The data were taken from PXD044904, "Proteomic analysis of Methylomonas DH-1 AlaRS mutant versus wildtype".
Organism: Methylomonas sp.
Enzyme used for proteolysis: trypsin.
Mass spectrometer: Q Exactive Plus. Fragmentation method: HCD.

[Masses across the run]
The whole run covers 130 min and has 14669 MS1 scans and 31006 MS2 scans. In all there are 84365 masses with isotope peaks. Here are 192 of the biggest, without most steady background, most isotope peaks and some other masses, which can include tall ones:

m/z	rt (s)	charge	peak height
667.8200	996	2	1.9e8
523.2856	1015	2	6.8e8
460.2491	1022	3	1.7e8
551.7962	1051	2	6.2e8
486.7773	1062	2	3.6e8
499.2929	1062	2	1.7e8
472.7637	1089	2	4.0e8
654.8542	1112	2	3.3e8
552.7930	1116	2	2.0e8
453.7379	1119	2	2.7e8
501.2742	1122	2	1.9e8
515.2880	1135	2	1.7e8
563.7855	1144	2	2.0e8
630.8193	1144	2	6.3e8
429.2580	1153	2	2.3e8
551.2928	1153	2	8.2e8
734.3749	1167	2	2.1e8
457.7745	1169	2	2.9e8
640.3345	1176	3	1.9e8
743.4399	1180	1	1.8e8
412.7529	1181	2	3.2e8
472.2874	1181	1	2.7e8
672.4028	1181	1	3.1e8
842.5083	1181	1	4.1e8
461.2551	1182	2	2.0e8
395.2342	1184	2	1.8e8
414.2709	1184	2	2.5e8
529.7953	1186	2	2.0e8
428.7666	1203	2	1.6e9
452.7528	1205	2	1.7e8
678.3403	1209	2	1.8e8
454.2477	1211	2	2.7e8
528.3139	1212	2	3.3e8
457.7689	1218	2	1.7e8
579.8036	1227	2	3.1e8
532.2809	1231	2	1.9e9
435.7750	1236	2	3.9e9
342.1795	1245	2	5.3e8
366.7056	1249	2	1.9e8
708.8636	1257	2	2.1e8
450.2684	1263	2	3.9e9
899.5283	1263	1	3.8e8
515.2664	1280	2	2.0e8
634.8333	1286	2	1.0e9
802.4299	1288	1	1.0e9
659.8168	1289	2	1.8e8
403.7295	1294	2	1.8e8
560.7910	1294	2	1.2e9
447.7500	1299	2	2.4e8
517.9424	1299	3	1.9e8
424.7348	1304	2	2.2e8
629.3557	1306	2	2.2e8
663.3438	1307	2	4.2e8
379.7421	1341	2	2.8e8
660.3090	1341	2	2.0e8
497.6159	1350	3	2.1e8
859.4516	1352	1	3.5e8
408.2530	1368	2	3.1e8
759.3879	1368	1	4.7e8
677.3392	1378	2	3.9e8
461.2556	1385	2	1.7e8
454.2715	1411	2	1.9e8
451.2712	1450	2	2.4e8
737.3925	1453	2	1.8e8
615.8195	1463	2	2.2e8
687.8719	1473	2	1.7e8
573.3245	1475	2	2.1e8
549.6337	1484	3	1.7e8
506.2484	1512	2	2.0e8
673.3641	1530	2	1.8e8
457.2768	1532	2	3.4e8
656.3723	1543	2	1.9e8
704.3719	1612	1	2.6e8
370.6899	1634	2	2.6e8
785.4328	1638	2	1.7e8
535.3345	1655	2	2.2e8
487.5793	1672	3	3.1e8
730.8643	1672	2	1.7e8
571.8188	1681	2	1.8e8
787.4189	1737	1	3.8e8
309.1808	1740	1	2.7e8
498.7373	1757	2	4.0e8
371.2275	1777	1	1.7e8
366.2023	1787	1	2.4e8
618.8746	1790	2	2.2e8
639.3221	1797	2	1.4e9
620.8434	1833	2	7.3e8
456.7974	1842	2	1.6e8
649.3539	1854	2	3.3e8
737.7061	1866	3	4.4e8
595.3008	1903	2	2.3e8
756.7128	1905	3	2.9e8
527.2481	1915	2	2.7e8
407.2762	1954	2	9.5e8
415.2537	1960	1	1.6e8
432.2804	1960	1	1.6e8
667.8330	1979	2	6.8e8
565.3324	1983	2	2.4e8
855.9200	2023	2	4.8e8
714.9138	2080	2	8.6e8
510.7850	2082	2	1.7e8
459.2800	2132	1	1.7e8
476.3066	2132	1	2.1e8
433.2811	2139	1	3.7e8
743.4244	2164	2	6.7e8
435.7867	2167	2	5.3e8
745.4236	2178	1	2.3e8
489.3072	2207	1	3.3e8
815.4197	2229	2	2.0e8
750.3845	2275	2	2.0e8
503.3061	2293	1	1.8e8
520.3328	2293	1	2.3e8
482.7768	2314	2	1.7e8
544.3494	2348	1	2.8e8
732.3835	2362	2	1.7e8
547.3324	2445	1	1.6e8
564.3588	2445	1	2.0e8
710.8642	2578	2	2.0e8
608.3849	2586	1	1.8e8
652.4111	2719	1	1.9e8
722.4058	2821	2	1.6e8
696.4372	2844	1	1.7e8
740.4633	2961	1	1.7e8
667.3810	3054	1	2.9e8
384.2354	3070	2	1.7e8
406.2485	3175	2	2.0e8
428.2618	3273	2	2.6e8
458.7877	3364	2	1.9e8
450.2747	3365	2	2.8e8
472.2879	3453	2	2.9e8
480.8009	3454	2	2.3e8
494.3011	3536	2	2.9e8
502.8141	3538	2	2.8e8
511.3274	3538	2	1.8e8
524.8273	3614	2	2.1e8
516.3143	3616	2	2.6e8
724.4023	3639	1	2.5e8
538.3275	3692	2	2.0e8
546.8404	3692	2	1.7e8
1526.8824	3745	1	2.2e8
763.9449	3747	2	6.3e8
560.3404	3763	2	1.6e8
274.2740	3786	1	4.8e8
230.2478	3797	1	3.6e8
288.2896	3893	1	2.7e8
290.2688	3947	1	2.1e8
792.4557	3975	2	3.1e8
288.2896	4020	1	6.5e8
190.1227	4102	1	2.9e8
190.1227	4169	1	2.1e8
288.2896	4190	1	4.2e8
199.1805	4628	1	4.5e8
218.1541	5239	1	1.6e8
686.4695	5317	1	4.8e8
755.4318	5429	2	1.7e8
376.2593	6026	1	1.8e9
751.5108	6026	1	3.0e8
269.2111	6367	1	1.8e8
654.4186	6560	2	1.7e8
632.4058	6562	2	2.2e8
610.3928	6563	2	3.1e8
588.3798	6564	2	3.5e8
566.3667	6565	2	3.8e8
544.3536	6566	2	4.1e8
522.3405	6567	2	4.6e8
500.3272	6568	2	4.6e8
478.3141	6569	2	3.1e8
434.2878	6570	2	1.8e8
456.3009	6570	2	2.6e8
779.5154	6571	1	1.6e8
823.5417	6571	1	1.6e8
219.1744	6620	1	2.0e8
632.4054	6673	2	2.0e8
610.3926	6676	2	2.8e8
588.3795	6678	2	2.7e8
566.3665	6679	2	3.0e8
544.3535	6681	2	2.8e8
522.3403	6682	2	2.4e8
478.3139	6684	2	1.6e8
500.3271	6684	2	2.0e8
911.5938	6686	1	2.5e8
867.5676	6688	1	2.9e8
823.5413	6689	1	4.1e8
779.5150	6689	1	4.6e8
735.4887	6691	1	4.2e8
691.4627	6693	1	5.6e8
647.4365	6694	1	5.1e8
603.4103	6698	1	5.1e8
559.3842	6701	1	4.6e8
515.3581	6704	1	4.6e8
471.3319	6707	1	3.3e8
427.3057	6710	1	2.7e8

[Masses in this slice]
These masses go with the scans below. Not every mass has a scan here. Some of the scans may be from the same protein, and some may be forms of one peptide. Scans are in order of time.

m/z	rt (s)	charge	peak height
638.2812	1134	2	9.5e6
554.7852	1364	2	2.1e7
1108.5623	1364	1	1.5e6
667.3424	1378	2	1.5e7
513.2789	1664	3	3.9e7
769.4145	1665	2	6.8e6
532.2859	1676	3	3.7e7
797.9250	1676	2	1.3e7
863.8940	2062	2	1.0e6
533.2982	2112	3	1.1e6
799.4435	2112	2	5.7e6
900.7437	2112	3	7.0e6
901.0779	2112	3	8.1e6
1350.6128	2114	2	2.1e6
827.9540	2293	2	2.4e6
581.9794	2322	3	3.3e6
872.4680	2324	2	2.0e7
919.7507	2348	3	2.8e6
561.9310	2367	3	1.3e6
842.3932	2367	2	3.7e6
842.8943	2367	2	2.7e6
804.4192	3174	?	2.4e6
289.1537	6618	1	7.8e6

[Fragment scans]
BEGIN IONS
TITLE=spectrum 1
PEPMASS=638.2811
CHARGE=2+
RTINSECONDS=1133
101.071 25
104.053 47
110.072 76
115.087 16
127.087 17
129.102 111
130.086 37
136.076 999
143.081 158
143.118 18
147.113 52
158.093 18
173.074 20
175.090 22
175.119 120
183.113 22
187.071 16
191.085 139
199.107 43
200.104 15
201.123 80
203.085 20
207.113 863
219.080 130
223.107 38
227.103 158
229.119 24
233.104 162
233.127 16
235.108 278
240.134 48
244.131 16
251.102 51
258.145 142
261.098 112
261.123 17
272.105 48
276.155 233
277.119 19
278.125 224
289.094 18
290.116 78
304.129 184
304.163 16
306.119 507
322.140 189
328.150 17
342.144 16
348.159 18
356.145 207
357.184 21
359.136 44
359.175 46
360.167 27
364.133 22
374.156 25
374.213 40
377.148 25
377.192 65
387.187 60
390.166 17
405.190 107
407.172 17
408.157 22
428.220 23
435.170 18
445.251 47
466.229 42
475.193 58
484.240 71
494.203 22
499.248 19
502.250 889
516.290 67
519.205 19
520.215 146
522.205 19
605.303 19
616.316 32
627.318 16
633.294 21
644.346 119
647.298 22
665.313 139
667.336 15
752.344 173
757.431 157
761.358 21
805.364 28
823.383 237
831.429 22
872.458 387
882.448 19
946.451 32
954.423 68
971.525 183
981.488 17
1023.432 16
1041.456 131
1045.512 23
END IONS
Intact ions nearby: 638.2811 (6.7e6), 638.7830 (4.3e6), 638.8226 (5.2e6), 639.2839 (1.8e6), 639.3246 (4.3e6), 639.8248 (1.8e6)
Ranked matches:
  AYSMASYPEEK - near certain
Source protein: a variant or close relative of Na(+)-translocating NADH-quinone reductase subunit F (nqrF, A0AA91DFC9, Methylomonas koyamae)
What each peak is: 147.113 -> y1, 276.155 -> y2, 502.250 -> y4, 665.313 -> y5, 752.344 -> y6, 823.383 -> y7, 954.423 -> y8, 1041.456 -> y9, 235.108 -> b2, 322.140 -> b3, 129.102 -> y1-H2O, 130.086 -> y1-NH3, 258.145 -> y2-H2O, 387.187 -> y3-H2O, 484.240 -> y4-H2O, 647.298 -> y5-H2O, 304.129 -> b3-H2O, 435.170 -> b4-H2O, 207.113 -> a2, 175.090 -> int MA-CO, 191.085 -> int SM-CO, 199.107 -> int PE-CO, 203.085 -> int MA, 219.080 -> int SM, 223.107 -> int YS-CO, 227.103 -> int PE, 233.127 -> int YP-CO, 251.102 -> int YS, 261.123 -> int YP, 272.105 -> int SMA-H2O, 290.116 -> int SMA, 356.145 -> int PEE, 377.148 -> int SMAS, 390.166 -> int YPE, 519.205 -> int YPEE, 104.053 -> imm(M), 136.076 -> imm(Y)

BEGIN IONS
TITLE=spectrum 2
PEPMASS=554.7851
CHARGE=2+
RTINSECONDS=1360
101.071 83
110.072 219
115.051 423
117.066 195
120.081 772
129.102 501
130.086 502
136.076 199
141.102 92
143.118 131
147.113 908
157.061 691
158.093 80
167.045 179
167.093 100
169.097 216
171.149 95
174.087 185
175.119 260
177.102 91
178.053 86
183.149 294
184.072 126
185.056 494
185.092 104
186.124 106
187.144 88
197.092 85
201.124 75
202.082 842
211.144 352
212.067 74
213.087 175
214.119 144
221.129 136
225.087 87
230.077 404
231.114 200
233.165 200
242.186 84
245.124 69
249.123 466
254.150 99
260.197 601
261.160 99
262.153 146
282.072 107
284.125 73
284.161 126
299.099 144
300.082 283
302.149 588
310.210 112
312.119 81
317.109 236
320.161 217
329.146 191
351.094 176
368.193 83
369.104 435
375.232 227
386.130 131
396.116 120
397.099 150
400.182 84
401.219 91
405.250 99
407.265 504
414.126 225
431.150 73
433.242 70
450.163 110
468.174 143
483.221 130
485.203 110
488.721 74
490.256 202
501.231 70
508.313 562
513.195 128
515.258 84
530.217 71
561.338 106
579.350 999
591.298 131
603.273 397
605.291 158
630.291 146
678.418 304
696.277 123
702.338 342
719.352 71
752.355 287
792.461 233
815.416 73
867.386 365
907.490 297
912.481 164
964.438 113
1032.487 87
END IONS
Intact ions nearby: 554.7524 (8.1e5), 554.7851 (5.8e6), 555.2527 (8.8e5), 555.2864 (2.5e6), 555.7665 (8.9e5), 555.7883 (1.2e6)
Ranked matches:
  SNDNVATFIK - near certain
Source protein: Na(+)-translocating NADH-quinone reductase subunit F (nqrF, A0AA91DFC9, Methylomonas koyamae)
What each peak is: 147.113 -> y1, 260.197 -> y2, 407.265 -> y3, 508.313 -> y4, 579.350 -> y5, 678.418 -> y6, 792.461 -> y7, 907.490 -> y8, 202.082 -> b2, 317.109 -> b3, 431.150 -> b4, 530.217 -> b5, 129.102 -> y1-H2O, 130.086 -> y1-NH3, 242.186 -> y2-H2O, 561.338 -> y5-H2O, 184.072 -> b2-H2O, 185.056 -> b2-NH3, 299.099 -> b3-H2O, 300.082 -> b3-NH3, 414.126 -> b4-NH3, 513.195 -> b5-NH3, 174.087 -> a2, 302.149 -> int ATF-H2O, 320.161 -> int ATF, 329.146 -> int DNV, 400.182 -> int DNVA, 433.242 -> int ATFI, 120.081 -> imm(F)

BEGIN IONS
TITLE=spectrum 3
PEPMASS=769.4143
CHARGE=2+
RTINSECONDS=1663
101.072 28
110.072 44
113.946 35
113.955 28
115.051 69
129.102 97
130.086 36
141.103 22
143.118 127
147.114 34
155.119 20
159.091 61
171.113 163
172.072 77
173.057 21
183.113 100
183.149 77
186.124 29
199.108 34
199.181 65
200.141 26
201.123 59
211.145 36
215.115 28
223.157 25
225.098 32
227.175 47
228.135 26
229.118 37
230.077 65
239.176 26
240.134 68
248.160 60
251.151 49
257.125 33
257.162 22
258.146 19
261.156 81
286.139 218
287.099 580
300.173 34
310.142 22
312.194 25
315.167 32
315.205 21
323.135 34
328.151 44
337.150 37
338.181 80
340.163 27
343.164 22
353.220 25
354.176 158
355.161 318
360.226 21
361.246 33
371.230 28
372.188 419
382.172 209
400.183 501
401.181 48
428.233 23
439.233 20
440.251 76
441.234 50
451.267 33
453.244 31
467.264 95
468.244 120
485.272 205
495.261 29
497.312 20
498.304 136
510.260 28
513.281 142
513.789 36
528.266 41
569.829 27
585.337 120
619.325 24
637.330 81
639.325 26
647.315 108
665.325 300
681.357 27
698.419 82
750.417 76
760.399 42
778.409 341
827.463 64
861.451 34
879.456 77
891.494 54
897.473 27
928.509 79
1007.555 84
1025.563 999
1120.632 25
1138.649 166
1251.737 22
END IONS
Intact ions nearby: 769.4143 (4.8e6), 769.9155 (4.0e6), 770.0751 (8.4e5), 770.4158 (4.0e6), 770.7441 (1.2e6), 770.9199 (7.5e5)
Ranked matches:
  GGGDILPTELSHITK - near certain
Source protein: Na(+)-translocating NADH-quinone reductase subunit F (nqrF, A0AA91DFC9, Methylomonas koyamae)
What each peak is: 147.114 -> y1, 248.160 -> y2, 361.246 -> y3, 498.304 -> y4, 585.337 -> y5, 698.419 -> y6, 827.463 -> y7, 928.509 -> y8, 1025.563 -> y9, 513.281 -> y9²⁺, 1138.649 -> y10, 569.829 -> y10²⁺, 1251.737 -> y11, 115.051 -> b2, 172.072 -> b3, 287.099 -> b4, 400.183 -> b5, 129.102 -> y1-H2O, 130.086 -> y1-NH3, 1007.555 -> y9-H2O, 1120.632 -> y10-H2O, 382.172 -> b5-H2O, 495.261 -> b6-H2O, 372.188 -> a5, 171.113 -> int PT-CO, 173.057 -> int GD, 183.113 -> int LS-H2O, 183.149 -> int LP-CO, 199.108 -> int PT, 199.181 -> int IL-CO, 201.123 -> int LS, 211.145 -> int LP, 223.157 -> int HI-CO, 225.098 -> int SH, 227.175 -> int IL, 229.118 -> int DI, 230.077 -> int GGD, 251.151 -> int HI, 286.139 -> int GDI, 310.142 -> int PTE-H2O, 312.194 -> int LPT, 328.151 -> int PTE, 338.181 -> int LSH, 343.164 -> int GGDI, 439.233 -> int SHIT, 441.234 -> int LPTE, 451.267 -> int LSHI, 528.266 -> int PTELS, 665.325 -> int PTELSH, 110.072 -> imm(H)

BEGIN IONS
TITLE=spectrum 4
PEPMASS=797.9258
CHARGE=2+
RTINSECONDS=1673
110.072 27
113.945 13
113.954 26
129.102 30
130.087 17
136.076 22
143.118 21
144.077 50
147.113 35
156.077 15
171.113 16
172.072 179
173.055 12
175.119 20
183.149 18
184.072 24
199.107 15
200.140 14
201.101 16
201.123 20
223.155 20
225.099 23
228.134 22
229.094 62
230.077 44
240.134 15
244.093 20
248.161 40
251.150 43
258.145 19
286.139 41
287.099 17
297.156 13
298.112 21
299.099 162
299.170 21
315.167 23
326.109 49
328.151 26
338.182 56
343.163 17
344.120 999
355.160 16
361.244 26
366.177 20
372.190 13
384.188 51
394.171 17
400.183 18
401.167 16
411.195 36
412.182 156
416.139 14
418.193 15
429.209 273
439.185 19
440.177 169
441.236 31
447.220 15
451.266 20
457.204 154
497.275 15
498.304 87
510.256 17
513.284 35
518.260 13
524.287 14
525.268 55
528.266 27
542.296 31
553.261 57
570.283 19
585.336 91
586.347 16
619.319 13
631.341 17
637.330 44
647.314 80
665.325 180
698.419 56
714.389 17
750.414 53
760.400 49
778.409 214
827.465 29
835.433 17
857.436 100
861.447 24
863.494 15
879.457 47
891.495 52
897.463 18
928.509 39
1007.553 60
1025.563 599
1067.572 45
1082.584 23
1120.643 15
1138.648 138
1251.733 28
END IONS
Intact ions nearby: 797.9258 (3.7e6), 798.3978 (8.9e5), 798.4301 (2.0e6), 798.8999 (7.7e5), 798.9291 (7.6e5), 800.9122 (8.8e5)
Against scan 3, this peptide measures about 57.02 Da heavier. The peaks in common include that scan's y5, y6, y7, y8, y9, y9²⁺, y10 and y11. Shifted by that mass: that scan's b2 to 172.072, b3 to 229.094, b4 to 344.120, b5 to 457.204.
Ranked matches:
  [Carbamidomethyl]-GGGDILPTELSHITK - likely
Source protein: Na(+)-translocating NADH-quinone reductase subunit F (nqrF, A0AA91DFC9, Methylomonas koyamae), if the peptide is right
What each peak is: 147.113 -> y1, 248.161 -> y2, 361.244 -> y3, 498.304 -> y4, 585.336 -> y5, 698.419 -> y6, 827.465 -> y7, 928.509 -> y8, 1025.563 -> y9, 513.284 -> y9²⁺, 1138.648 -> y10, 1251.733 -> y11, 172.072 -> b2, 229.094 -> b3, 344.120 -> b4, 457.204 -> b5, 570.283 -> b6, 129.102 -> y1-H2O, 130.087 -> y1-NH3, 1007.553 -> y9-H2O, 1120.643 -> y10-H2O, 326.109 -> b4-H2O, 144.077 -> a2, 201.101 -> a3, 429.209 -> a5, 542.296 -> a6, 171.113 -> int PT-CO, 173.055 -> int GD, 199.107 -> int PT, 201.123 -> int LS, 223.155 -> int HI-CO, 225.099 -> int SH, 230.077 -> int GGD, 251.150 -> int HI, 286.139 -> int GDI, 328.151 -> int PTE, 338.182 -> int LSH, 343.163 -> int GGDI, 441.236 -> int LPTE, 451.266 -> int LSHI, 528.266 -> int PTELS, 665.325 -> int PTELSH, 110.072 -> imm(H)

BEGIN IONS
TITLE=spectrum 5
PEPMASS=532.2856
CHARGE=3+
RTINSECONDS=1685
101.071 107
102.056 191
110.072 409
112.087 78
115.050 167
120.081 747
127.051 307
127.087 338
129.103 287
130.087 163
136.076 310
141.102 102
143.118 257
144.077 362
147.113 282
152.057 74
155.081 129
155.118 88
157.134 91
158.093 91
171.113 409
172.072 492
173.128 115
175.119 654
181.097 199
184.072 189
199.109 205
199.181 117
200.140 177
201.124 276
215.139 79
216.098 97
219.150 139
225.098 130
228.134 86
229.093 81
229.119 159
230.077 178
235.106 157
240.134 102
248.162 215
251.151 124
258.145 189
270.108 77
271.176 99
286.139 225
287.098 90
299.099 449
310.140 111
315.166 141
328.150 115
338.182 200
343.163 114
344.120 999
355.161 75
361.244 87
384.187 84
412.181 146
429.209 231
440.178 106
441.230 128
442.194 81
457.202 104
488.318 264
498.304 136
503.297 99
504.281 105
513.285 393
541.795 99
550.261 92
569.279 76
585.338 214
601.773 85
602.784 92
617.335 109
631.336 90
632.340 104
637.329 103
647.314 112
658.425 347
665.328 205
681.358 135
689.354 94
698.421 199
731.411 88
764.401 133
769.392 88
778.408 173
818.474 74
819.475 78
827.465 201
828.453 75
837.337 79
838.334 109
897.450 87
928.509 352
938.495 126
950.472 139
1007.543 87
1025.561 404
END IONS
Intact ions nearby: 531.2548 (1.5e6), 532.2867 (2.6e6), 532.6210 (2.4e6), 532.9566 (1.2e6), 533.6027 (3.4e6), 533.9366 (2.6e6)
Against scan 3, this peptide measures about 57.02 Da heavier. Shared peaks include that scan's y3, y4, y5, y6, y7, y8, y9 and y9²⁺. Moved by the same mass: that scan's b2 to 172.072, b3 to 229.093, b4 to 344.120, b5 to 457.202.
Ranked matches:
  [Carbamidomethyl]-GGGDILPTELSHITK - very likely
Source protein: Na(+)-translocating NADH-quinone reductase subunit F (nqrF, A0AA91DFC9, Methylomonas koyamae)
What each peak is: 147.113 -> y1, 248.162 -> y2, 361.244 -> y3, 498.304 -> y4, 585.338 -> y5, 698.421 -> y6, 827.465 -> y7, 928.509 -> y8, 1025.561 -> y9, 513.285 -> y9²⁺, 115.050 -> b1, 172.072 -> b2, 229.093 -> b3, 344.120 -> b4, 457.202 -> b5, 129.103 -> y1-H2O, 130.087 -> y1-NH3, 504.281 -> y9-H2O²⁺, 144.077 -> a2, 429.209 -> a5, 230.077 -> int GGD, 286.139 -> int GDI, 310.140 -> int PTE-H2O, 328.150 -> int PTE, 338.182 -> int LSH, 343.163 -> int GGDI, 665.328 -> int PTELSH, 102.056 -> imm(E), 110.072 -> imm(H)

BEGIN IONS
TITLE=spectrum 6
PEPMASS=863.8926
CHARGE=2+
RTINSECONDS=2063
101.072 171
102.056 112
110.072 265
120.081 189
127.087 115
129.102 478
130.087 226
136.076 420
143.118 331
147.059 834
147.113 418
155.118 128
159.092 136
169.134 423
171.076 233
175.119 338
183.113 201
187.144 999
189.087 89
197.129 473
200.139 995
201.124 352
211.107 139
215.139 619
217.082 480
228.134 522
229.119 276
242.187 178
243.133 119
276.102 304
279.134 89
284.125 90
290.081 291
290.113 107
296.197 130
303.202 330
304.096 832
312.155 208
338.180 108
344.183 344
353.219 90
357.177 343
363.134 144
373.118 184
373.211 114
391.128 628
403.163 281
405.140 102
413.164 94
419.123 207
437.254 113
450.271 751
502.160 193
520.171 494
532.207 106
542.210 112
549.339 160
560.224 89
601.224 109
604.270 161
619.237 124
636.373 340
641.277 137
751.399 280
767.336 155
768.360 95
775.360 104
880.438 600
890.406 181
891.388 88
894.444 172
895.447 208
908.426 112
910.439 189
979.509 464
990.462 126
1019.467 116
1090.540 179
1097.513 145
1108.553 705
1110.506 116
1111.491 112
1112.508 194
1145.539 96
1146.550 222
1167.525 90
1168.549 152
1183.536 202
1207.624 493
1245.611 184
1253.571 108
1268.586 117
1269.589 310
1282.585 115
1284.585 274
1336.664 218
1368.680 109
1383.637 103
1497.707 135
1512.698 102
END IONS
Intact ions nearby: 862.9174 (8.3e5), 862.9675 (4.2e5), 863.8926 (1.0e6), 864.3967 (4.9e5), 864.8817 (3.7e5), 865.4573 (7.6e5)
Ranked matches: unassigned

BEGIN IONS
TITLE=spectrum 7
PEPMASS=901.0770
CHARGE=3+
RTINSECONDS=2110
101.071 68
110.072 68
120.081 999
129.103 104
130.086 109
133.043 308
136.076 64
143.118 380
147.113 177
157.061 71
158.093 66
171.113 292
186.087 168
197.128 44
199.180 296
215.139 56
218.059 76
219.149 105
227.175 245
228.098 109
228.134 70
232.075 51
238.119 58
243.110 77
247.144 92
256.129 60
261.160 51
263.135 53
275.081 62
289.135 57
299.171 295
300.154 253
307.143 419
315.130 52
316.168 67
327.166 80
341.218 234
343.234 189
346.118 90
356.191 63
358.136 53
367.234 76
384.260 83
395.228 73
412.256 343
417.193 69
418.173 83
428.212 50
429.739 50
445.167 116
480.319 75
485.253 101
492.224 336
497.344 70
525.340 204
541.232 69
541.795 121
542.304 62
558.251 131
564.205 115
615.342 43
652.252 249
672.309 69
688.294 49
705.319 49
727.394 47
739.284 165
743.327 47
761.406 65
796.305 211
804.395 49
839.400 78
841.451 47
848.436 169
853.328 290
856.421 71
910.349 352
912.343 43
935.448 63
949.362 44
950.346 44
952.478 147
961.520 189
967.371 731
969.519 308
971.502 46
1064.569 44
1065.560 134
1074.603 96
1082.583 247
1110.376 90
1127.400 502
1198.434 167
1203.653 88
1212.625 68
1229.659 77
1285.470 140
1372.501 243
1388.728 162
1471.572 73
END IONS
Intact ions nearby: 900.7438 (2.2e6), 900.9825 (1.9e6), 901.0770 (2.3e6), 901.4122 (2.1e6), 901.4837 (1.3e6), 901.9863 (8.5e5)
Ranked matches:
  LLNALSDNQLFVSSAC[Carbamidomethyl]GGGGSC[Carbamidomethyl]GQC[Carbamidomethyl]K at M+1 - near certain
Source protein: Na(+)-translocating NADH-quinone reductase subunit F (nqrF, A0AA91DFC9, Methylomonas koyamae)
What each peak is: 147.113 -> y1, 307.143 -> y2, 492.224 -> y4, 652.252 -> y5, 739.284 -> y6, 796.305 -> y7, 853.328 -> y8, 910.349 -> y9, 967.371 -> y10, 1127.400 -> y11, 564.205 -> y11²⁺, 1198.434 -> y12, 1285.470 -> y13, 1372.501 -> y14, 1471.572 -> y15, 227.175 -> b2, 341.218 -> b3, 412.256 -> b4, 525.340 -> b5, 727.394 -> b7, 1082.583 -> b10, 1229.659 -> b11, 129.103 -> y1-H2O, 130.086 -> y1-NH3, 289.135 -> y2-H2O, 417.193 -> y3-H2O, 418.173 -> y3-NH3, 949.362 -> y10-H2O, 950.346 -> y10-NH3, 1110.376 -> y11-NH3, 395.228 -> b4-NH3, 952.478 -> b9-NH3, 1064.569 -> b10-H2O, 1065.560 -> b10-NH3, 1212.625 -> b11-NH3, 199.180 -> a2, 384.260 -> a4, 497.344 -> a5, 158.093 -> int NA-CO, 186.087 -> int NA, 218.059 -> int C[Carbamidomethyl]G, 219.149 -> int FV-CO, 228.134 -> int LN, 232.075 -> int AC[Carbamidomethyl], 243.110 -> int NQ, 247.144 -> int FV, 261.160 -> int LF, 275.081 -> int C[Carbamidomethyl]GG, 299.171 -> int LNA, 346.118 -> int C[Carbamidomethyl]GQ, 356.191 -> int NQL, 358.136 -> int DNQ, 445.167 -> int SDNQ, 101.071 -> imm(Q), 120.081 -> imm(F), 133.043 -> imm(C(cam))

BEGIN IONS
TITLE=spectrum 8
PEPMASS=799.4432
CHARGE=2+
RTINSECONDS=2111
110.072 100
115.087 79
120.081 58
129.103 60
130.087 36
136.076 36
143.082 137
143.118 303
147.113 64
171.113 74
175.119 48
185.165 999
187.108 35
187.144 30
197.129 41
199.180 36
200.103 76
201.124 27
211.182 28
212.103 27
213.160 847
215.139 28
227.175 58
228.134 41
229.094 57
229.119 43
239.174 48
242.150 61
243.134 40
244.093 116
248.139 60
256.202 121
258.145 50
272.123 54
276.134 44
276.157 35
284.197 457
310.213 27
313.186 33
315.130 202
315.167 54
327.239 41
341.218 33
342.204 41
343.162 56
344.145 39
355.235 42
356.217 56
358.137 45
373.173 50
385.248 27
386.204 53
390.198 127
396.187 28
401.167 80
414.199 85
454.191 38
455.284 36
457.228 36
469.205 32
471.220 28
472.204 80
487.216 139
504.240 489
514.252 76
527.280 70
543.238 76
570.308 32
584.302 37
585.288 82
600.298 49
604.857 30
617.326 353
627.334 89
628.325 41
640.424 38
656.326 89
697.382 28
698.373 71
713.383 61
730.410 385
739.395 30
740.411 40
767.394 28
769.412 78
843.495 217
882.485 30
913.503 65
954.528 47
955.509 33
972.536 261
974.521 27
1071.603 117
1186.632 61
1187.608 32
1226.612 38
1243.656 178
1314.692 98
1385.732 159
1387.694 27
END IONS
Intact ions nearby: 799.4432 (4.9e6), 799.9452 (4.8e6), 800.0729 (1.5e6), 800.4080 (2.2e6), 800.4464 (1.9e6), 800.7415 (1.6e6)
Ranked matches:
  LVAAGDVEILINNEK - near certain
Source protein: Na(+)-translocating NADH-quinone reductase subunit F (nqrF, A0AA91DFC9, Methylomonas koyamae)
What each peak is: 147.113 -> y1, 276.157 -> y2, 390.198 -> y3, 504.240 -> y4, 617.326 -> y5, 730.410 -> y6, 843.495 -> y7, 972.536 -> y8, 1071.603 -> y9, 1186.632 -> y10, 1243.656 -> y11, 1314.692 -> y12, 1385.732 -> y13, 213.160 -> b2, 284.197 -> b3, 355.235 -> b4, 527.280 -> b6, 129.103 -> y1-H2O, 130.087 -> y1-NH3, 258.145 -> y2-H2O, 373.173 -> y3-NH3, 487.216 -> y4-NH3, 600.298 -> y5-NH3, 713.383 -> y6-NH3, 954.528 -> y8-H2O, 955.509 -> y8-NH3, 185.165 -> a2, 256.202 -> a3, 327.239 -> a4, 115.087 -> int AA-CO, 143.082 -> int AA, 143.118 -> int VA-CO, 171.113 -> int VA, 199.180 -> int IL-CO, 200.103 -> int AAG, 201.124 -> int VE-CO, 215.139 -> int EI-CO, 227.175 -> int IL, 228.134 -> int IN, 229.094 -> int NN, 229.119 -> int VE, 242.150 -> int VAA, 243.134 -> int EI, 244.093 -> int NE, 272.123 -> int GDV, 315.130 -> int AAGD, 341.218 -> int LIN, 342.204 -> int VEI, 343.162 -> int AGDV, 344.145 -> int DVE, 356.217 -> int EIL, 358.137 -> int NNE, 401.167 -> int GDVE, 455.284 -> int VEIL, 457.228 -> int DVEI, 471.220 -> int INNE

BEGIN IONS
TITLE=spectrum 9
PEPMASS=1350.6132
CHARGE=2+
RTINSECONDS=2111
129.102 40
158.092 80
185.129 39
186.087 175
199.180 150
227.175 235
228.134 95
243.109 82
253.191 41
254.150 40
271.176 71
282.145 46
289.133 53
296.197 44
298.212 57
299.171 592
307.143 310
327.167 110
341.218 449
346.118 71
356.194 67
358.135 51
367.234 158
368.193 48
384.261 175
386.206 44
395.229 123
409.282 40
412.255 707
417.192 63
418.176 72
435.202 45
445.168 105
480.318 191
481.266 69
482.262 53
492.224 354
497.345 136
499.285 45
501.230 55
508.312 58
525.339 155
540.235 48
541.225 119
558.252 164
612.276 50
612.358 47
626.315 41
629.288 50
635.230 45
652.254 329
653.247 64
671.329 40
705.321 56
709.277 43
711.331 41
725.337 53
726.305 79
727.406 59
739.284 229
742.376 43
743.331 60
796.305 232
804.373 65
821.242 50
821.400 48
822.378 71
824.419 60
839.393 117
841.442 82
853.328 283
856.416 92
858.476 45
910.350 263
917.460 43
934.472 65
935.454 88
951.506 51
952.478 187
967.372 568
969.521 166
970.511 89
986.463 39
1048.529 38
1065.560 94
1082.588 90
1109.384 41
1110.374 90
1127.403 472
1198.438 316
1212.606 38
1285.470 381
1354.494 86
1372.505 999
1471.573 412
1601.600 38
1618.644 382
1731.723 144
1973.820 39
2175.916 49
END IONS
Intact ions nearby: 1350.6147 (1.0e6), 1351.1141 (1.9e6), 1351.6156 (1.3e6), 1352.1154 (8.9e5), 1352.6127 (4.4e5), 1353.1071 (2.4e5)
Ranked matches:
  LLNALSDNQLFVSSAC[Carbamidomethyl]GGGGSC[Carbamidomethyl]GQC[Carbamidomethyl]K - near certain
Source protein: Na(+)-translocating NADH-quinone reductase subunit F (nqrF, A0AA91DFC9, Methylomonas koyamae)
What each peak is: 307.143 -> y2, 435.202 -> y3, 492.224 -> y4, 652.254 -> y5, 739.284 -> y6, 796.305 -> y7, 853.328 -> y8, 910.350 -> y9, 967.372 -> y10, 1127.403 -> y11, 1198.438 -> y12, 1285.470 -> y13, 1372.505 -> y14, 1471.573 -> y15, 1618.644 -> y16, 1731.723 -> y17, 1973.820 -> y19, 227.175 -> b2, 341.218 -> b3, 412.255 -> b4, 525.339 -> b5, 841.442 -> b8, 1082.588 -> b10, 129.102 -> y1-H2O, 289.133 -> y2-H2O, 417.192 -> y3-H2O, 418.176 -> y3-NH3, 635.230 -> y5-NH3, 1109.384 -> y11-H2O, 1110.374 -> y11-NH3, 1354.494 -> y14-H2O, 1601.600 -> y16-NH3, 395.229 -> b4-NH3, 508.312 -> b5-NH3, 824.419 -> b8-NH3, 952.478 -> b9-NH3, 1065.560 -> b10-NH3, 199.180 -> a2, 384.261 -> a4, 497.345 -> a5, 158.092 -> int NA-CO, 185.129 -> int AL, 186.087 -> int NA, 228.134 -> int LN, 243.109 -> int NQ, 299.171 -> int LNA, 346.118 -> int C[Carbamidomethyl]GQ, 356.194 -> int NQL, 358.135 -> int DNQ, 386.206 -> int NALS, 445.168 -> int SDNQ

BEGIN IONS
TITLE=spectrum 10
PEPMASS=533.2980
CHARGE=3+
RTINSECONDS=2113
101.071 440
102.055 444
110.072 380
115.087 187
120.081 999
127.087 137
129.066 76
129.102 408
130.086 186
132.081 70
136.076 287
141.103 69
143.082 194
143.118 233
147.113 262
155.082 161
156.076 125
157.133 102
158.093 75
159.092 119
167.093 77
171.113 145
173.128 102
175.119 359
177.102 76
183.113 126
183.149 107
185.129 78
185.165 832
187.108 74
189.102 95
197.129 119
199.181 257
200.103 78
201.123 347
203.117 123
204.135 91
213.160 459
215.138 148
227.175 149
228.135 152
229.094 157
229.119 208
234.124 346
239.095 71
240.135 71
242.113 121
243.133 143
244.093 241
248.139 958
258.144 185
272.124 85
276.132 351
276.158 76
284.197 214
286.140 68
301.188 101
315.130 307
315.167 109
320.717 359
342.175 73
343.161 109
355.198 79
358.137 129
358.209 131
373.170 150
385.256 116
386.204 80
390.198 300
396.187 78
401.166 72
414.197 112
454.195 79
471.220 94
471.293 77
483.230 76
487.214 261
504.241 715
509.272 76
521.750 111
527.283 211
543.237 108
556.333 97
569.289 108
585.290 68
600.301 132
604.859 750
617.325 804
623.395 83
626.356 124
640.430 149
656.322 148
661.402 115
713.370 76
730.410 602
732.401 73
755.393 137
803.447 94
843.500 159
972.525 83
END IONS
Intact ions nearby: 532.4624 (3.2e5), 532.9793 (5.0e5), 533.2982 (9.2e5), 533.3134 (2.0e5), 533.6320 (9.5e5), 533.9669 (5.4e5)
The same neutral mass as scan 8, in a different charge state and at about the same time. The peaks in common include scan 8's b6, y1, y2, y3, y4, y5, y6 and y7.
Ranked matches:
  LVAAGDVEILINNEK - near certain
Source protein: Na(+)-translocating NADH-quinone reductase subunit F (nqrF, A0AA91DFC9, Methylomonas koyamae)
What each peak is: 147.113 -> y1, 276.158 -> y2, 390.198 -> y3, 504.241 -> y4, 617.325 -> y5, 730.410 -> y6, 843.500 -> y7, 213.160 -> b2, 284.197 -> b3, 527.283 -> b6, 626.356 -> b7, 755.393 -> b8, 129.102 -> y1-H2O, 130.086 -> y1-NH3, 258.144 -> y2-H2O, 373.170 -> y3-NH3, 487.214 -> y4-NH3, 600.301 -> y5-NH3, 509.272 -> b6-H2O, 185.165 -> a2, 200.103 -> int AAG, 244.093 -> int AGD, 272.124 -> int GDV, 315.130 -> int AAGD, 342.175 -> int INN, 343.161 -> int AGDV, 358.137 -> int NNE, 401.166 -> int GDVE, 471.220 -> int INNE, 102.055 -> imm(E)

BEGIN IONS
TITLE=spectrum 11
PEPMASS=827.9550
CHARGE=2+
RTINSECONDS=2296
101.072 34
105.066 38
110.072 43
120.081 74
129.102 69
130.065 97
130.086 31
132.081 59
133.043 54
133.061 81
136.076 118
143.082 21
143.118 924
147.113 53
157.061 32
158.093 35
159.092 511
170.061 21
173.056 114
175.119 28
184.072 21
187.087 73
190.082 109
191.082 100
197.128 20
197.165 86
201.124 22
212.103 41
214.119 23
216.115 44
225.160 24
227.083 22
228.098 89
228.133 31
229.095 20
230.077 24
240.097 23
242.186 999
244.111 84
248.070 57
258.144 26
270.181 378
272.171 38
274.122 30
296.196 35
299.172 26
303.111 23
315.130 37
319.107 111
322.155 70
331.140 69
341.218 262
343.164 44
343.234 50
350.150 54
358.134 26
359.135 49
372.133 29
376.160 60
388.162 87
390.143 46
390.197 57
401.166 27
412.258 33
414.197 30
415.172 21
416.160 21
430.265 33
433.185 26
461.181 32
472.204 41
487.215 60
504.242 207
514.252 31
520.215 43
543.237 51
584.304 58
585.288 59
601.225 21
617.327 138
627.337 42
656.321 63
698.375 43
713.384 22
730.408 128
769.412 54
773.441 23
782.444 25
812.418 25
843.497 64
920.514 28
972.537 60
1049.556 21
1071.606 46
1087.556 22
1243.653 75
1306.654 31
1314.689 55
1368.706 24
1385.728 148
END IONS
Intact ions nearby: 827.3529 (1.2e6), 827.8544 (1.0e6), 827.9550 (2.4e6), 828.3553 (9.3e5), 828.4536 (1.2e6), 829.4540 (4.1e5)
Compared with scan 10, this peptide measures about 57.02 Da heavier. Recurring here: that scan's y1, y3, y4, y5, y6 and y7. Shifted by that mass: scan 10's b2 to 270.181, b3 to 341.218, b6 to 584.304, b8 to 812.418.
Ranked matches:
  [Carbamidomethyl]-LVAAGDVEILINNEK - likely
Source protein: Na(+)-translocating NADH-quinone reductase subunit F (nqrF, A0AA91DFC9, Methylomonas koyamae), if the peptide is right
What each peak is: 147.113 -> y1, 390.197 -> y3, 504.242 -> y4, 617.327 -> y5, 730.408 -> y6, 843.497 -> y7, 972.537 -> y8, 1071.606 -> y9, 1243.653 -> y11, 1314.689 -> y12, 1385.728 -> y13, 270.181 -> b2, 341.218 -> b3, 412.258 -> b4, 584.304 -> b6, 812.418 -> b8, 129.102 -> y1-H2O, 130.086 -> y1-NH3, 258.144 -> y2-H2O, 487.215 -> y4-NH3, 713.384 -> y6-NH3, 1368.706 -> y13-NH3, 143.118 -> a1, 242.186 -> a2, 143.082 -> int AA, 173.056 -> int GD, 228.133 -> int IN, 229.095 -> int NN, 299.172 -> int VAAG, 315.130 -> int AAGD, 343.164 -> int AGDV, 358.134 -> int NNE, 401.166 -> int GDVE

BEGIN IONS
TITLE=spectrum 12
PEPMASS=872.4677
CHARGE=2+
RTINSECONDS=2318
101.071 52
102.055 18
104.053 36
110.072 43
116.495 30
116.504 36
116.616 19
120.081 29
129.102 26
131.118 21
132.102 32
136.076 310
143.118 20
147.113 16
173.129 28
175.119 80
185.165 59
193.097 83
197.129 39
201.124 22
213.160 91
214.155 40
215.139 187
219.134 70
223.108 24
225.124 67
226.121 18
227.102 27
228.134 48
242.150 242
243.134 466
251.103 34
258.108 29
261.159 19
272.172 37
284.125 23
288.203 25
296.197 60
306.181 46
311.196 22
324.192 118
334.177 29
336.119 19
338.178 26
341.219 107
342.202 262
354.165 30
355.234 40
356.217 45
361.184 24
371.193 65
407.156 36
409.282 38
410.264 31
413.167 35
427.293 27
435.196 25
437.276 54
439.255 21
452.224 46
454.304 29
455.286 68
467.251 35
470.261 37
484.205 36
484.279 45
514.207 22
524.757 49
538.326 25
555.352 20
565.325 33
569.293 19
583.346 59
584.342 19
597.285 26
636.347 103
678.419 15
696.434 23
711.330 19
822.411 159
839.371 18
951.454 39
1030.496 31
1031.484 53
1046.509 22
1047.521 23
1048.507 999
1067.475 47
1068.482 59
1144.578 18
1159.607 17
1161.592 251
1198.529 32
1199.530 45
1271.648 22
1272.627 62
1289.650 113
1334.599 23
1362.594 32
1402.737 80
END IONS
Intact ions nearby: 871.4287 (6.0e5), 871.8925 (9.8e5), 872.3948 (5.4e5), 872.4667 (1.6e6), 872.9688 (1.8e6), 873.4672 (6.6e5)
Ranked matches:
  ELVLQLPEGEAINYR - near certain
Source protein: Na(+)-translocating NADH-quinone reductase subunit F (nqrF, A0AA91DFC9, Methylomonas koyamae)
What each peak is: 175.119 -> y1, 452.224 -> y3, 636.347 -> y5, 822.411 -> y7, 951.454 -> y8, 1048.507 -> y9, 524.757 -> y9²⁺, 1161.592 -> y10, 1289.650 -> y11, 1402.737 -> y12, 243.134 -> b2, 342.202 -> b3, 455.286 -> b4, 583.346 -> b5, 696.434 -> b6, 435.196 -> y3-NH3, 1030.496 -> y9-H2O, 1031.484 -> y9-NH3, 1271.648 -> y11-H2O, 1272.627 -> y11-NH3, 225.124 -> b2-H2O, 324.192 -> b3-H2O, 437.276 -> b4-H2O, 678.419 -> b6-H2O, 102.055 -> a1, 215.139 -> a2, 427.293 -> a4, 555.352 -> a5, 185.165 -> int LV-CO, 213.160 -> int LV, 214.155 -> int LQ-CO, 227.102 -> int PE, 228.134 -> int IN, 242.150 -> int LQ, 258.108 -> int GEA, 284.125 -> int PEG, 341.219 -> int VLQ, 355.234 -> int LQL, 371.193 -> int GEAI, 413.167 -> int PEGE, 454.304 -> int LVLQ, 484.205 -> int PEGEA, 597.285 -> int PEGEAI, 101.071 -> imm(Q), 136.076 -> imm(Y)

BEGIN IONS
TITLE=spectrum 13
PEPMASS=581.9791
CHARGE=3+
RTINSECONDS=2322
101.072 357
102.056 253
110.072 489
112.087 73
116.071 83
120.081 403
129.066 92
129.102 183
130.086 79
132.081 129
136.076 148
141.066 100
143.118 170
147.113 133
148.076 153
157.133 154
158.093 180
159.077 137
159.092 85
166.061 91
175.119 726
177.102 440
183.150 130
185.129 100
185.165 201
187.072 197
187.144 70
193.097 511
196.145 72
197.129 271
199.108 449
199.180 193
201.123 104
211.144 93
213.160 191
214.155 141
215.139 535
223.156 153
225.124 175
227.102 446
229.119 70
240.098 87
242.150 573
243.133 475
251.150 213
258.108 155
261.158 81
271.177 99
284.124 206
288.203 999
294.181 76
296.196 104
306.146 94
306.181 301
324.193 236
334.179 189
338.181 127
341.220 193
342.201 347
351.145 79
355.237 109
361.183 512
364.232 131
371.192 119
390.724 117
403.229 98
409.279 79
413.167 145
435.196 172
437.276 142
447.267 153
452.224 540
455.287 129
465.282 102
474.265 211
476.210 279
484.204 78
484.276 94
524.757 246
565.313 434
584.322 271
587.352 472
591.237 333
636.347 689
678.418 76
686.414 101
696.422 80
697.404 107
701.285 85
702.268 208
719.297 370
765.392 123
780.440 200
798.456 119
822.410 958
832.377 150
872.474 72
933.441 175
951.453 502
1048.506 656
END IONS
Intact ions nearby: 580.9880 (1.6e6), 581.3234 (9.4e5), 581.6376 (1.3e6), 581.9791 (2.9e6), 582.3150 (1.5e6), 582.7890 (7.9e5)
Same neutral mass as scan 12, in a different charge state and at about the same time. The peaks in common include scan 12's b6, y1, y3, y5, y7, y8, y9 and y9²⁺.
Ranked matches:
  ELVLQLPEGEAINYR - near certain
Source protein: Na(+)-translocating NADH-quinone reductase subunit F (nqrF, A0AA91DFC9, Methylomonas koyamae)
What each peak is: 175.119 -> y1, 338.181 -> y2, 452.224 -> y3, 565.313 -> y4, 636.347 -> y5, 765.392 -> y6, 822.410 -> y7, 951.453 -> y8, 1048.506 -> y9, 524.757 -> y9²⁺, 243.133 -> b2, 342.201 -> b3, 455.287 -> b4, 696.422 -> b6, 158.093 -> y1-NH3, 435.196 -> y3-NH3, 933.441 -> y8-H2O, 225.124 -> b2-H2O, 324.193 -> b3-H2O, 437.276 -> b4-H2O, 678.418 -> b6-H2O, 102.056 -> a1, 215.139 -> a2, 240.098 -> int GEA-H2O, 258.108 -> int GEA, 284.124 -> int PEG, 341.220 -> int VLQ, 355.237 -> int LQL, 371.192 -> int GEAI, 413.167 -> int PEGE, 484.204 -> int PEGEA, 101.072 -> imm(Q), 112.087 -> imm(R-NH3), 136.076 -> imm(Y)

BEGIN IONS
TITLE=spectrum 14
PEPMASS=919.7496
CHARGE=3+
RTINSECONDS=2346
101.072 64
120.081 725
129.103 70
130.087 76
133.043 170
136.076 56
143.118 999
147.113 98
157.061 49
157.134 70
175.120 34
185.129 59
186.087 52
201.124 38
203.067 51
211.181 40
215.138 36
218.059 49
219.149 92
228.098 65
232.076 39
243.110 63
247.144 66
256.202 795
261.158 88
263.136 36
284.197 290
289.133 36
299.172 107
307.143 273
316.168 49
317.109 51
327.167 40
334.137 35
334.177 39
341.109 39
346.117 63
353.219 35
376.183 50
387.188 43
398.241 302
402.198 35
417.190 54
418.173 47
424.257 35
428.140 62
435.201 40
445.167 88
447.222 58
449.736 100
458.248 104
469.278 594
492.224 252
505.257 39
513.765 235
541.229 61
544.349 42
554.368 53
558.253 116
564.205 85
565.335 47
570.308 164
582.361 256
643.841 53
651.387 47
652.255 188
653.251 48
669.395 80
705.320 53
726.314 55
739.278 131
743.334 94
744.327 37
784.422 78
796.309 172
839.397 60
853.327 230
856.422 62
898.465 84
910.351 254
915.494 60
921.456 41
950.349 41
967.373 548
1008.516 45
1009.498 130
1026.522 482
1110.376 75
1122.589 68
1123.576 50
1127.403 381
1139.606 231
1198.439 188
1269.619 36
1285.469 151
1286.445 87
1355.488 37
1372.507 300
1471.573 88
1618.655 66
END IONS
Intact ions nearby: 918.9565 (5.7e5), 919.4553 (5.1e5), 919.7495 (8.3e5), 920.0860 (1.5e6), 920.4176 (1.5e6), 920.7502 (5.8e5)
Relative to scan 9, the neutral mass is about 57.02 Da heavier. Shared peaks include that scan's y9, y10, y11, y12, y13, y14, y15 and y16. Moved by the same mass: that scan's b2 to 284.197, b3 to 398.241, b4 to 469.278, b5 to 582.361, b8 to 898.465.
Ranked matches:
  [Carbamidomethyl]-LLNALSDNQLFVSSAC[Carbamidomethyl]GGGGSC[Carbamidomethyl]GQC[Carbamidomethyl]K - toss-up
Source protein: Na(+)-translocating NADH-quinone reductase subunit F (nqrF, A0AA91DFC9, Methylomonas koyamae), if the peptide is right
What each peak is: 147.113 -> y1, 307.143 -> y2, 435.201 -> y3, 492.224 -> y4, 652.255 -> y5, 796.309 -> y7, 853.327 -> y8, 910.351 -> y9, 967.373 -> y10, 1127.403 -> y11, 564.205 -> y11²⁺, 1198.439 -> y12, 1285.469 -> y13, 1372.507 -> y14, 1471.573 -> y15, 1618.655 -> y16, 284.197 -> b2, 398.241 -> b3, 469.278 -> b4, 582.361 -> b5, 669.395 -> b6, 784.422 -> b7, 898.465 -> b8, 1026.522 -> b9, 1139.606 -> b10, 129.103 -> y1-H2O, 130.087 -> y1-NH3, 289.133 -> y2-H2O, 417.190 -> y3-H2O, 418.173 -> y3-NH3, 950.349 -> y10-NH3, 1110.376 -> y11-NH3, 1355.488 -> y14-NH3, 565.335 -> b5-NH3, 651.387 -> b6-H2O, 1008.516 -> b9-H2O, 1009.498 -> b9-NH3, 1122.589 -> b10-NH3, 143.118 -> a1, 256.202 -> a2, 554.368 -> a5, 157.134 -> int AL-CO, 185.129 -> int AL, 186.087 -> int NA, 201.124 -> int LS, 203.067 -> int SD, 218.059 -> int C[Carbamidomethyl]G, 219.149 -> int FV-CO, 232.076 -> int AC[Carbamidomethyl], 243.110 -> int NQ, 247.144 -> int FV, 261.158 -> int LF, 299.172 -> int LNA, 316.168 -> int FVS-H2O, 317.109 -> int SDN, 334.177 -> int FVS, 346.117 -> int C[Carbamidomethyl]GQ, 387.188 -> int ALSD, 445.167 -> int SDNQ, 101.072 -> imm(Q), 120.081 -> imm(F), 133.043 -> imm(C(cam))

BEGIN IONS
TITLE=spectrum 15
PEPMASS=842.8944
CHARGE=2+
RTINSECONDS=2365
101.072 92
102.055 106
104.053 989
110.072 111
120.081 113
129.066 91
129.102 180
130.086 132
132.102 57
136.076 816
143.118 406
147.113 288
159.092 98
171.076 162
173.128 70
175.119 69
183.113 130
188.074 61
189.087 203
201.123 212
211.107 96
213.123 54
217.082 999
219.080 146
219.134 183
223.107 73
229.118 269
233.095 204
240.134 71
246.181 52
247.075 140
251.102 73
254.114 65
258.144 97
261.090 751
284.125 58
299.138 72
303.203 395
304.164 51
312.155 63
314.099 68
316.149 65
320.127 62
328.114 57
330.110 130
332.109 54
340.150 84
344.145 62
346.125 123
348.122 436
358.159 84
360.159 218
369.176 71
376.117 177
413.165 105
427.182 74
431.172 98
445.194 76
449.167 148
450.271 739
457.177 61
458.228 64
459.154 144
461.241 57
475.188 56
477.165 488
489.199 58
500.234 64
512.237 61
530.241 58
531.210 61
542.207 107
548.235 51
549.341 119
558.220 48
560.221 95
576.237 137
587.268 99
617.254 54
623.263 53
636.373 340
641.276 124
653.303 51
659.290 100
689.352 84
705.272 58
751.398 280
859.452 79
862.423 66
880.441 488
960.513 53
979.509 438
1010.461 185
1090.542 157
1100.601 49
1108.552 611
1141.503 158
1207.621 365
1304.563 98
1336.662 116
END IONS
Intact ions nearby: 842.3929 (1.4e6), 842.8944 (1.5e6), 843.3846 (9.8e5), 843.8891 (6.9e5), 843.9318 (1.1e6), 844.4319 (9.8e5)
Ranked matches:
  TDMEVEVEDSVFGVK at M+1 - near certain
Source protein: Na(+)-translocating NADH-quinone reductase subunit F (nqrF, A0AA91DFC9, Methylomonas koyamae)
What each peak is: 147.113 -> y1, 246.181 -> y2, 303.203 -> y3, 450.271 -> y4, 549.341 -> y5, 636.373 -> y6, 751.398 -> y7, 880.441 -> y8, 979.509 -> y9, 1108.552 -> y10, 1207.621 -> y11, 1336.662 -> y12, 217.082 -> b2, 348.122 -> b3, 477.165 -> b4, 576.237 -> b5, 705.272 -> b6, 129.102 -> y1-H2O, 130.086 -> y1-NH3, 862.423 -> y8-H2O, 1090.542 -> y10-H2O, 330.110 -> b3-H2O, 459.154 -> b4-H2O, 558.220 -> b5-H2O, 189.087 -> a2, 320.127 -> a3, 449.167 -> a4, 548.235 -> a5, 201.123 -> int EV-CO, 211.107 -> int EV-H2O, 219.080 -> int DM-CO, 229.118 -> int EV, 233.095 -> int ME-CO, 247.075 -> int DM, 261.090 -> int ME, 304.164 -> int VFG, 314.099 -> int EDS-H2O, 332.109 -> int EDS, 340.150 -> int EVE-H2O, 344.145 -> int VED, 358.159 -> int EVE, 360.159 -> int MEV, 376.117 -> int DME, 475.188 -> int DMEV, 489.199 -> int MEVE, 102.055 -> imm(E), 104.053 -> imm(M), 120.081 -> imm(F)

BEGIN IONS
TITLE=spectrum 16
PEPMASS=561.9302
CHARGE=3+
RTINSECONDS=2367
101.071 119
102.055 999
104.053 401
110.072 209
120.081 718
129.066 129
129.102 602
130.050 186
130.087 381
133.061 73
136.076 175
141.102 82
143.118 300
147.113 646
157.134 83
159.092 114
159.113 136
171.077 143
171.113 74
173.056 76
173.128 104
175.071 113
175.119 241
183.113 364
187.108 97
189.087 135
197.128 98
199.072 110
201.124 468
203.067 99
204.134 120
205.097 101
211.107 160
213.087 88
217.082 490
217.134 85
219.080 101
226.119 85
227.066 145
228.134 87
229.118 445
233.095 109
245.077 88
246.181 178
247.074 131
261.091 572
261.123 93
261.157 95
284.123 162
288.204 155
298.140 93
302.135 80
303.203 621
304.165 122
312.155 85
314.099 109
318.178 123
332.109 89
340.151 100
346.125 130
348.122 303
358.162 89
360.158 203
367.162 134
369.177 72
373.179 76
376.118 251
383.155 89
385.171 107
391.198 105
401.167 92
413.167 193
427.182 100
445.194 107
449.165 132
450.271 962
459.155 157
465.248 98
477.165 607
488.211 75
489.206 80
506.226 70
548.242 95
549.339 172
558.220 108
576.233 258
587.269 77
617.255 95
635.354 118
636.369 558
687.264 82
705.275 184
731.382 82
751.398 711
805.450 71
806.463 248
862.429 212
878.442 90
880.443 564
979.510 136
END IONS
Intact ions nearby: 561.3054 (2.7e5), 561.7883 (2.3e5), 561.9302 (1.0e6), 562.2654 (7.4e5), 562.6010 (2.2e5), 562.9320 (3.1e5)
Ranked matches:
  TDMEVEVEDSVFGVK - near certain
Source protein: Na(+)-translocating NADH-quinone reductase subunit F (nqrF, A0AA91DFC9, Methylomonas koyamae)
What each peak is: 147.113 -> y1, 246.181 -> y2, 303.203 -> y3, 450.271 -> y4, 549.339 -> y5, 636.369 -> y6, 751.398 -> y7, 880.443 -> y8, 979.510 -> y9, 217.082 -> b2, 348.122 -> b3, 477.165 -> b4, 576.233 -> b5, 705.275 -> b6, 129.102 -> y1-H2O, 130.087 -> y1-NH3, 862.429 -> y8-H2O, 199.072 -> b2-H2O, 459.155 -> b4-H2O, 558.220 -> b5-H2O, 687.264 -> b6-H2O, 189.087 -> a2, 548.242 -> a5, 159.113 -> int SV-CO, 187.108 -> int SV, 201.124 -> int EV-CO, 205.097 -> int FG, 211.107 -> int EV-H2O, 219.080 -> int DM-CO, 227.066 -> int ED-H2O, 229.118 -> int EV, 233.095 -> int ME-CO, 245.077 -> int ED, 247.074 -> int DM, 261.091 -> int ME, 284.123 -> int DSV-H2O, 302.135 -> int DSV, 304.165 -> int VFG, 314.099 -> int EDS-H2O, 332.109 -> int EDS, 340.151 -> int EVE-H2O, 358.162 -> int EVE, 360.158 -> int MEV, 376.118 -> int DME, 391.198 -> int SVFG, 102.055 -> imm(E), 104.053 -> imm(M), 120.081 -> imm(F)
Likely co-fragmented peptide: DSLGLGLFGGGK/2 at m/z 560.80, with 203.067 -> b2, 204.134 -> y2, 261.157 -> y3, 318.178 -> y4, 465.248 -> y5, 635.354 -> y7

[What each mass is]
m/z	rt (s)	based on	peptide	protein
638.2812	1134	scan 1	AYSMASYPEEK	a variant or close relative of nqrF
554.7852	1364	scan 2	SNDNVATFIK	nqrF
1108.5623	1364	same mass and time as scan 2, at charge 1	SNDNVATFIK	nqrF
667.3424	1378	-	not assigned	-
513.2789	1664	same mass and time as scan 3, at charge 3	GGGDILPTELSHITK	nqrF
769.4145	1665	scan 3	GGGDILPTELSHITK	nqrF
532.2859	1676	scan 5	[Carbamidomethyl]-GGGDILPTELSHITK	nqrF
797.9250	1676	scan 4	[Carbamidomethyl]-GGGDILPTELSHITK (uncertain)	nqrF, if the peptide is right
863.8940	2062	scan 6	not assigned	-
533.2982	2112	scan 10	LVAAGDVEILINNEK	nqrF
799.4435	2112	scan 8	LVAAGDVEILINNEK	nqrF
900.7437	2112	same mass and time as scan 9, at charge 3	LLNALSDNQLFVSSAC[Carbamidomethyl]GGGGSC[Carbamidomethyl]GQC[Carbamidomethyl]K	nqrF
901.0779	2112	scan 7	LLNALSDNQLFVSSAC[Carbamidomethyl]GGGGSC[Carbamidomethyl]GQC[Carbamidomethyl]K at M+1	nqrF
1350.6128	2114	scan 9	LLNALSDNQLFVSSAC[Carbamidomethyl]GGGGSC[Carbamidomethyl]GQC[Carbamidomethyl]K	nqrF
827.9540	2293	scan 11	[Carbamidomethyl]-LVAAGDVEILINNEK (uncertain)	nqrF, if the peptide is right
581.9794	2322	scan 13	ELVLQLPEGEAINYR	nqrF
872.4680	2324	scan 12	ELVLQLPEGEAINYR	nqrF
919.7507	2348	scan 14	[Carbamidomethyl]-LLNALSDNQLFVSSAC[Carbamidomethyl]GGGGSC[Carbamidomethyl]GQC[Carbamidomethyl]K (uncertain)	nqrF, if the peptide is right
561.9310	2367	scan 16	TDMEVEVEDSVFGVK	nqrF
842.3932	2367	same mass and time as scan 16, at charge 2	TDMEVEVEDSVFGVK	nqrF
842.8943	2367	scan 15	TDMEVEVEDSVFGVK at M+1	nqrF
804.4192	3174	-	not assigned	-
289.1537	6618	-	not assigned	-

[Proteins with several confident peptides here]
- Scans 1, 2, 3, 5, 7, 8, 9, 10, 12, 13, 15 and 16: 7 peptides of Na(+)-translocating NADH-quinone reductase subunit F (nqrF, A0AA91DFC9, Methylomonas koyamae) or of its close relatives. Scans 4, 11 and 14 may belong here too.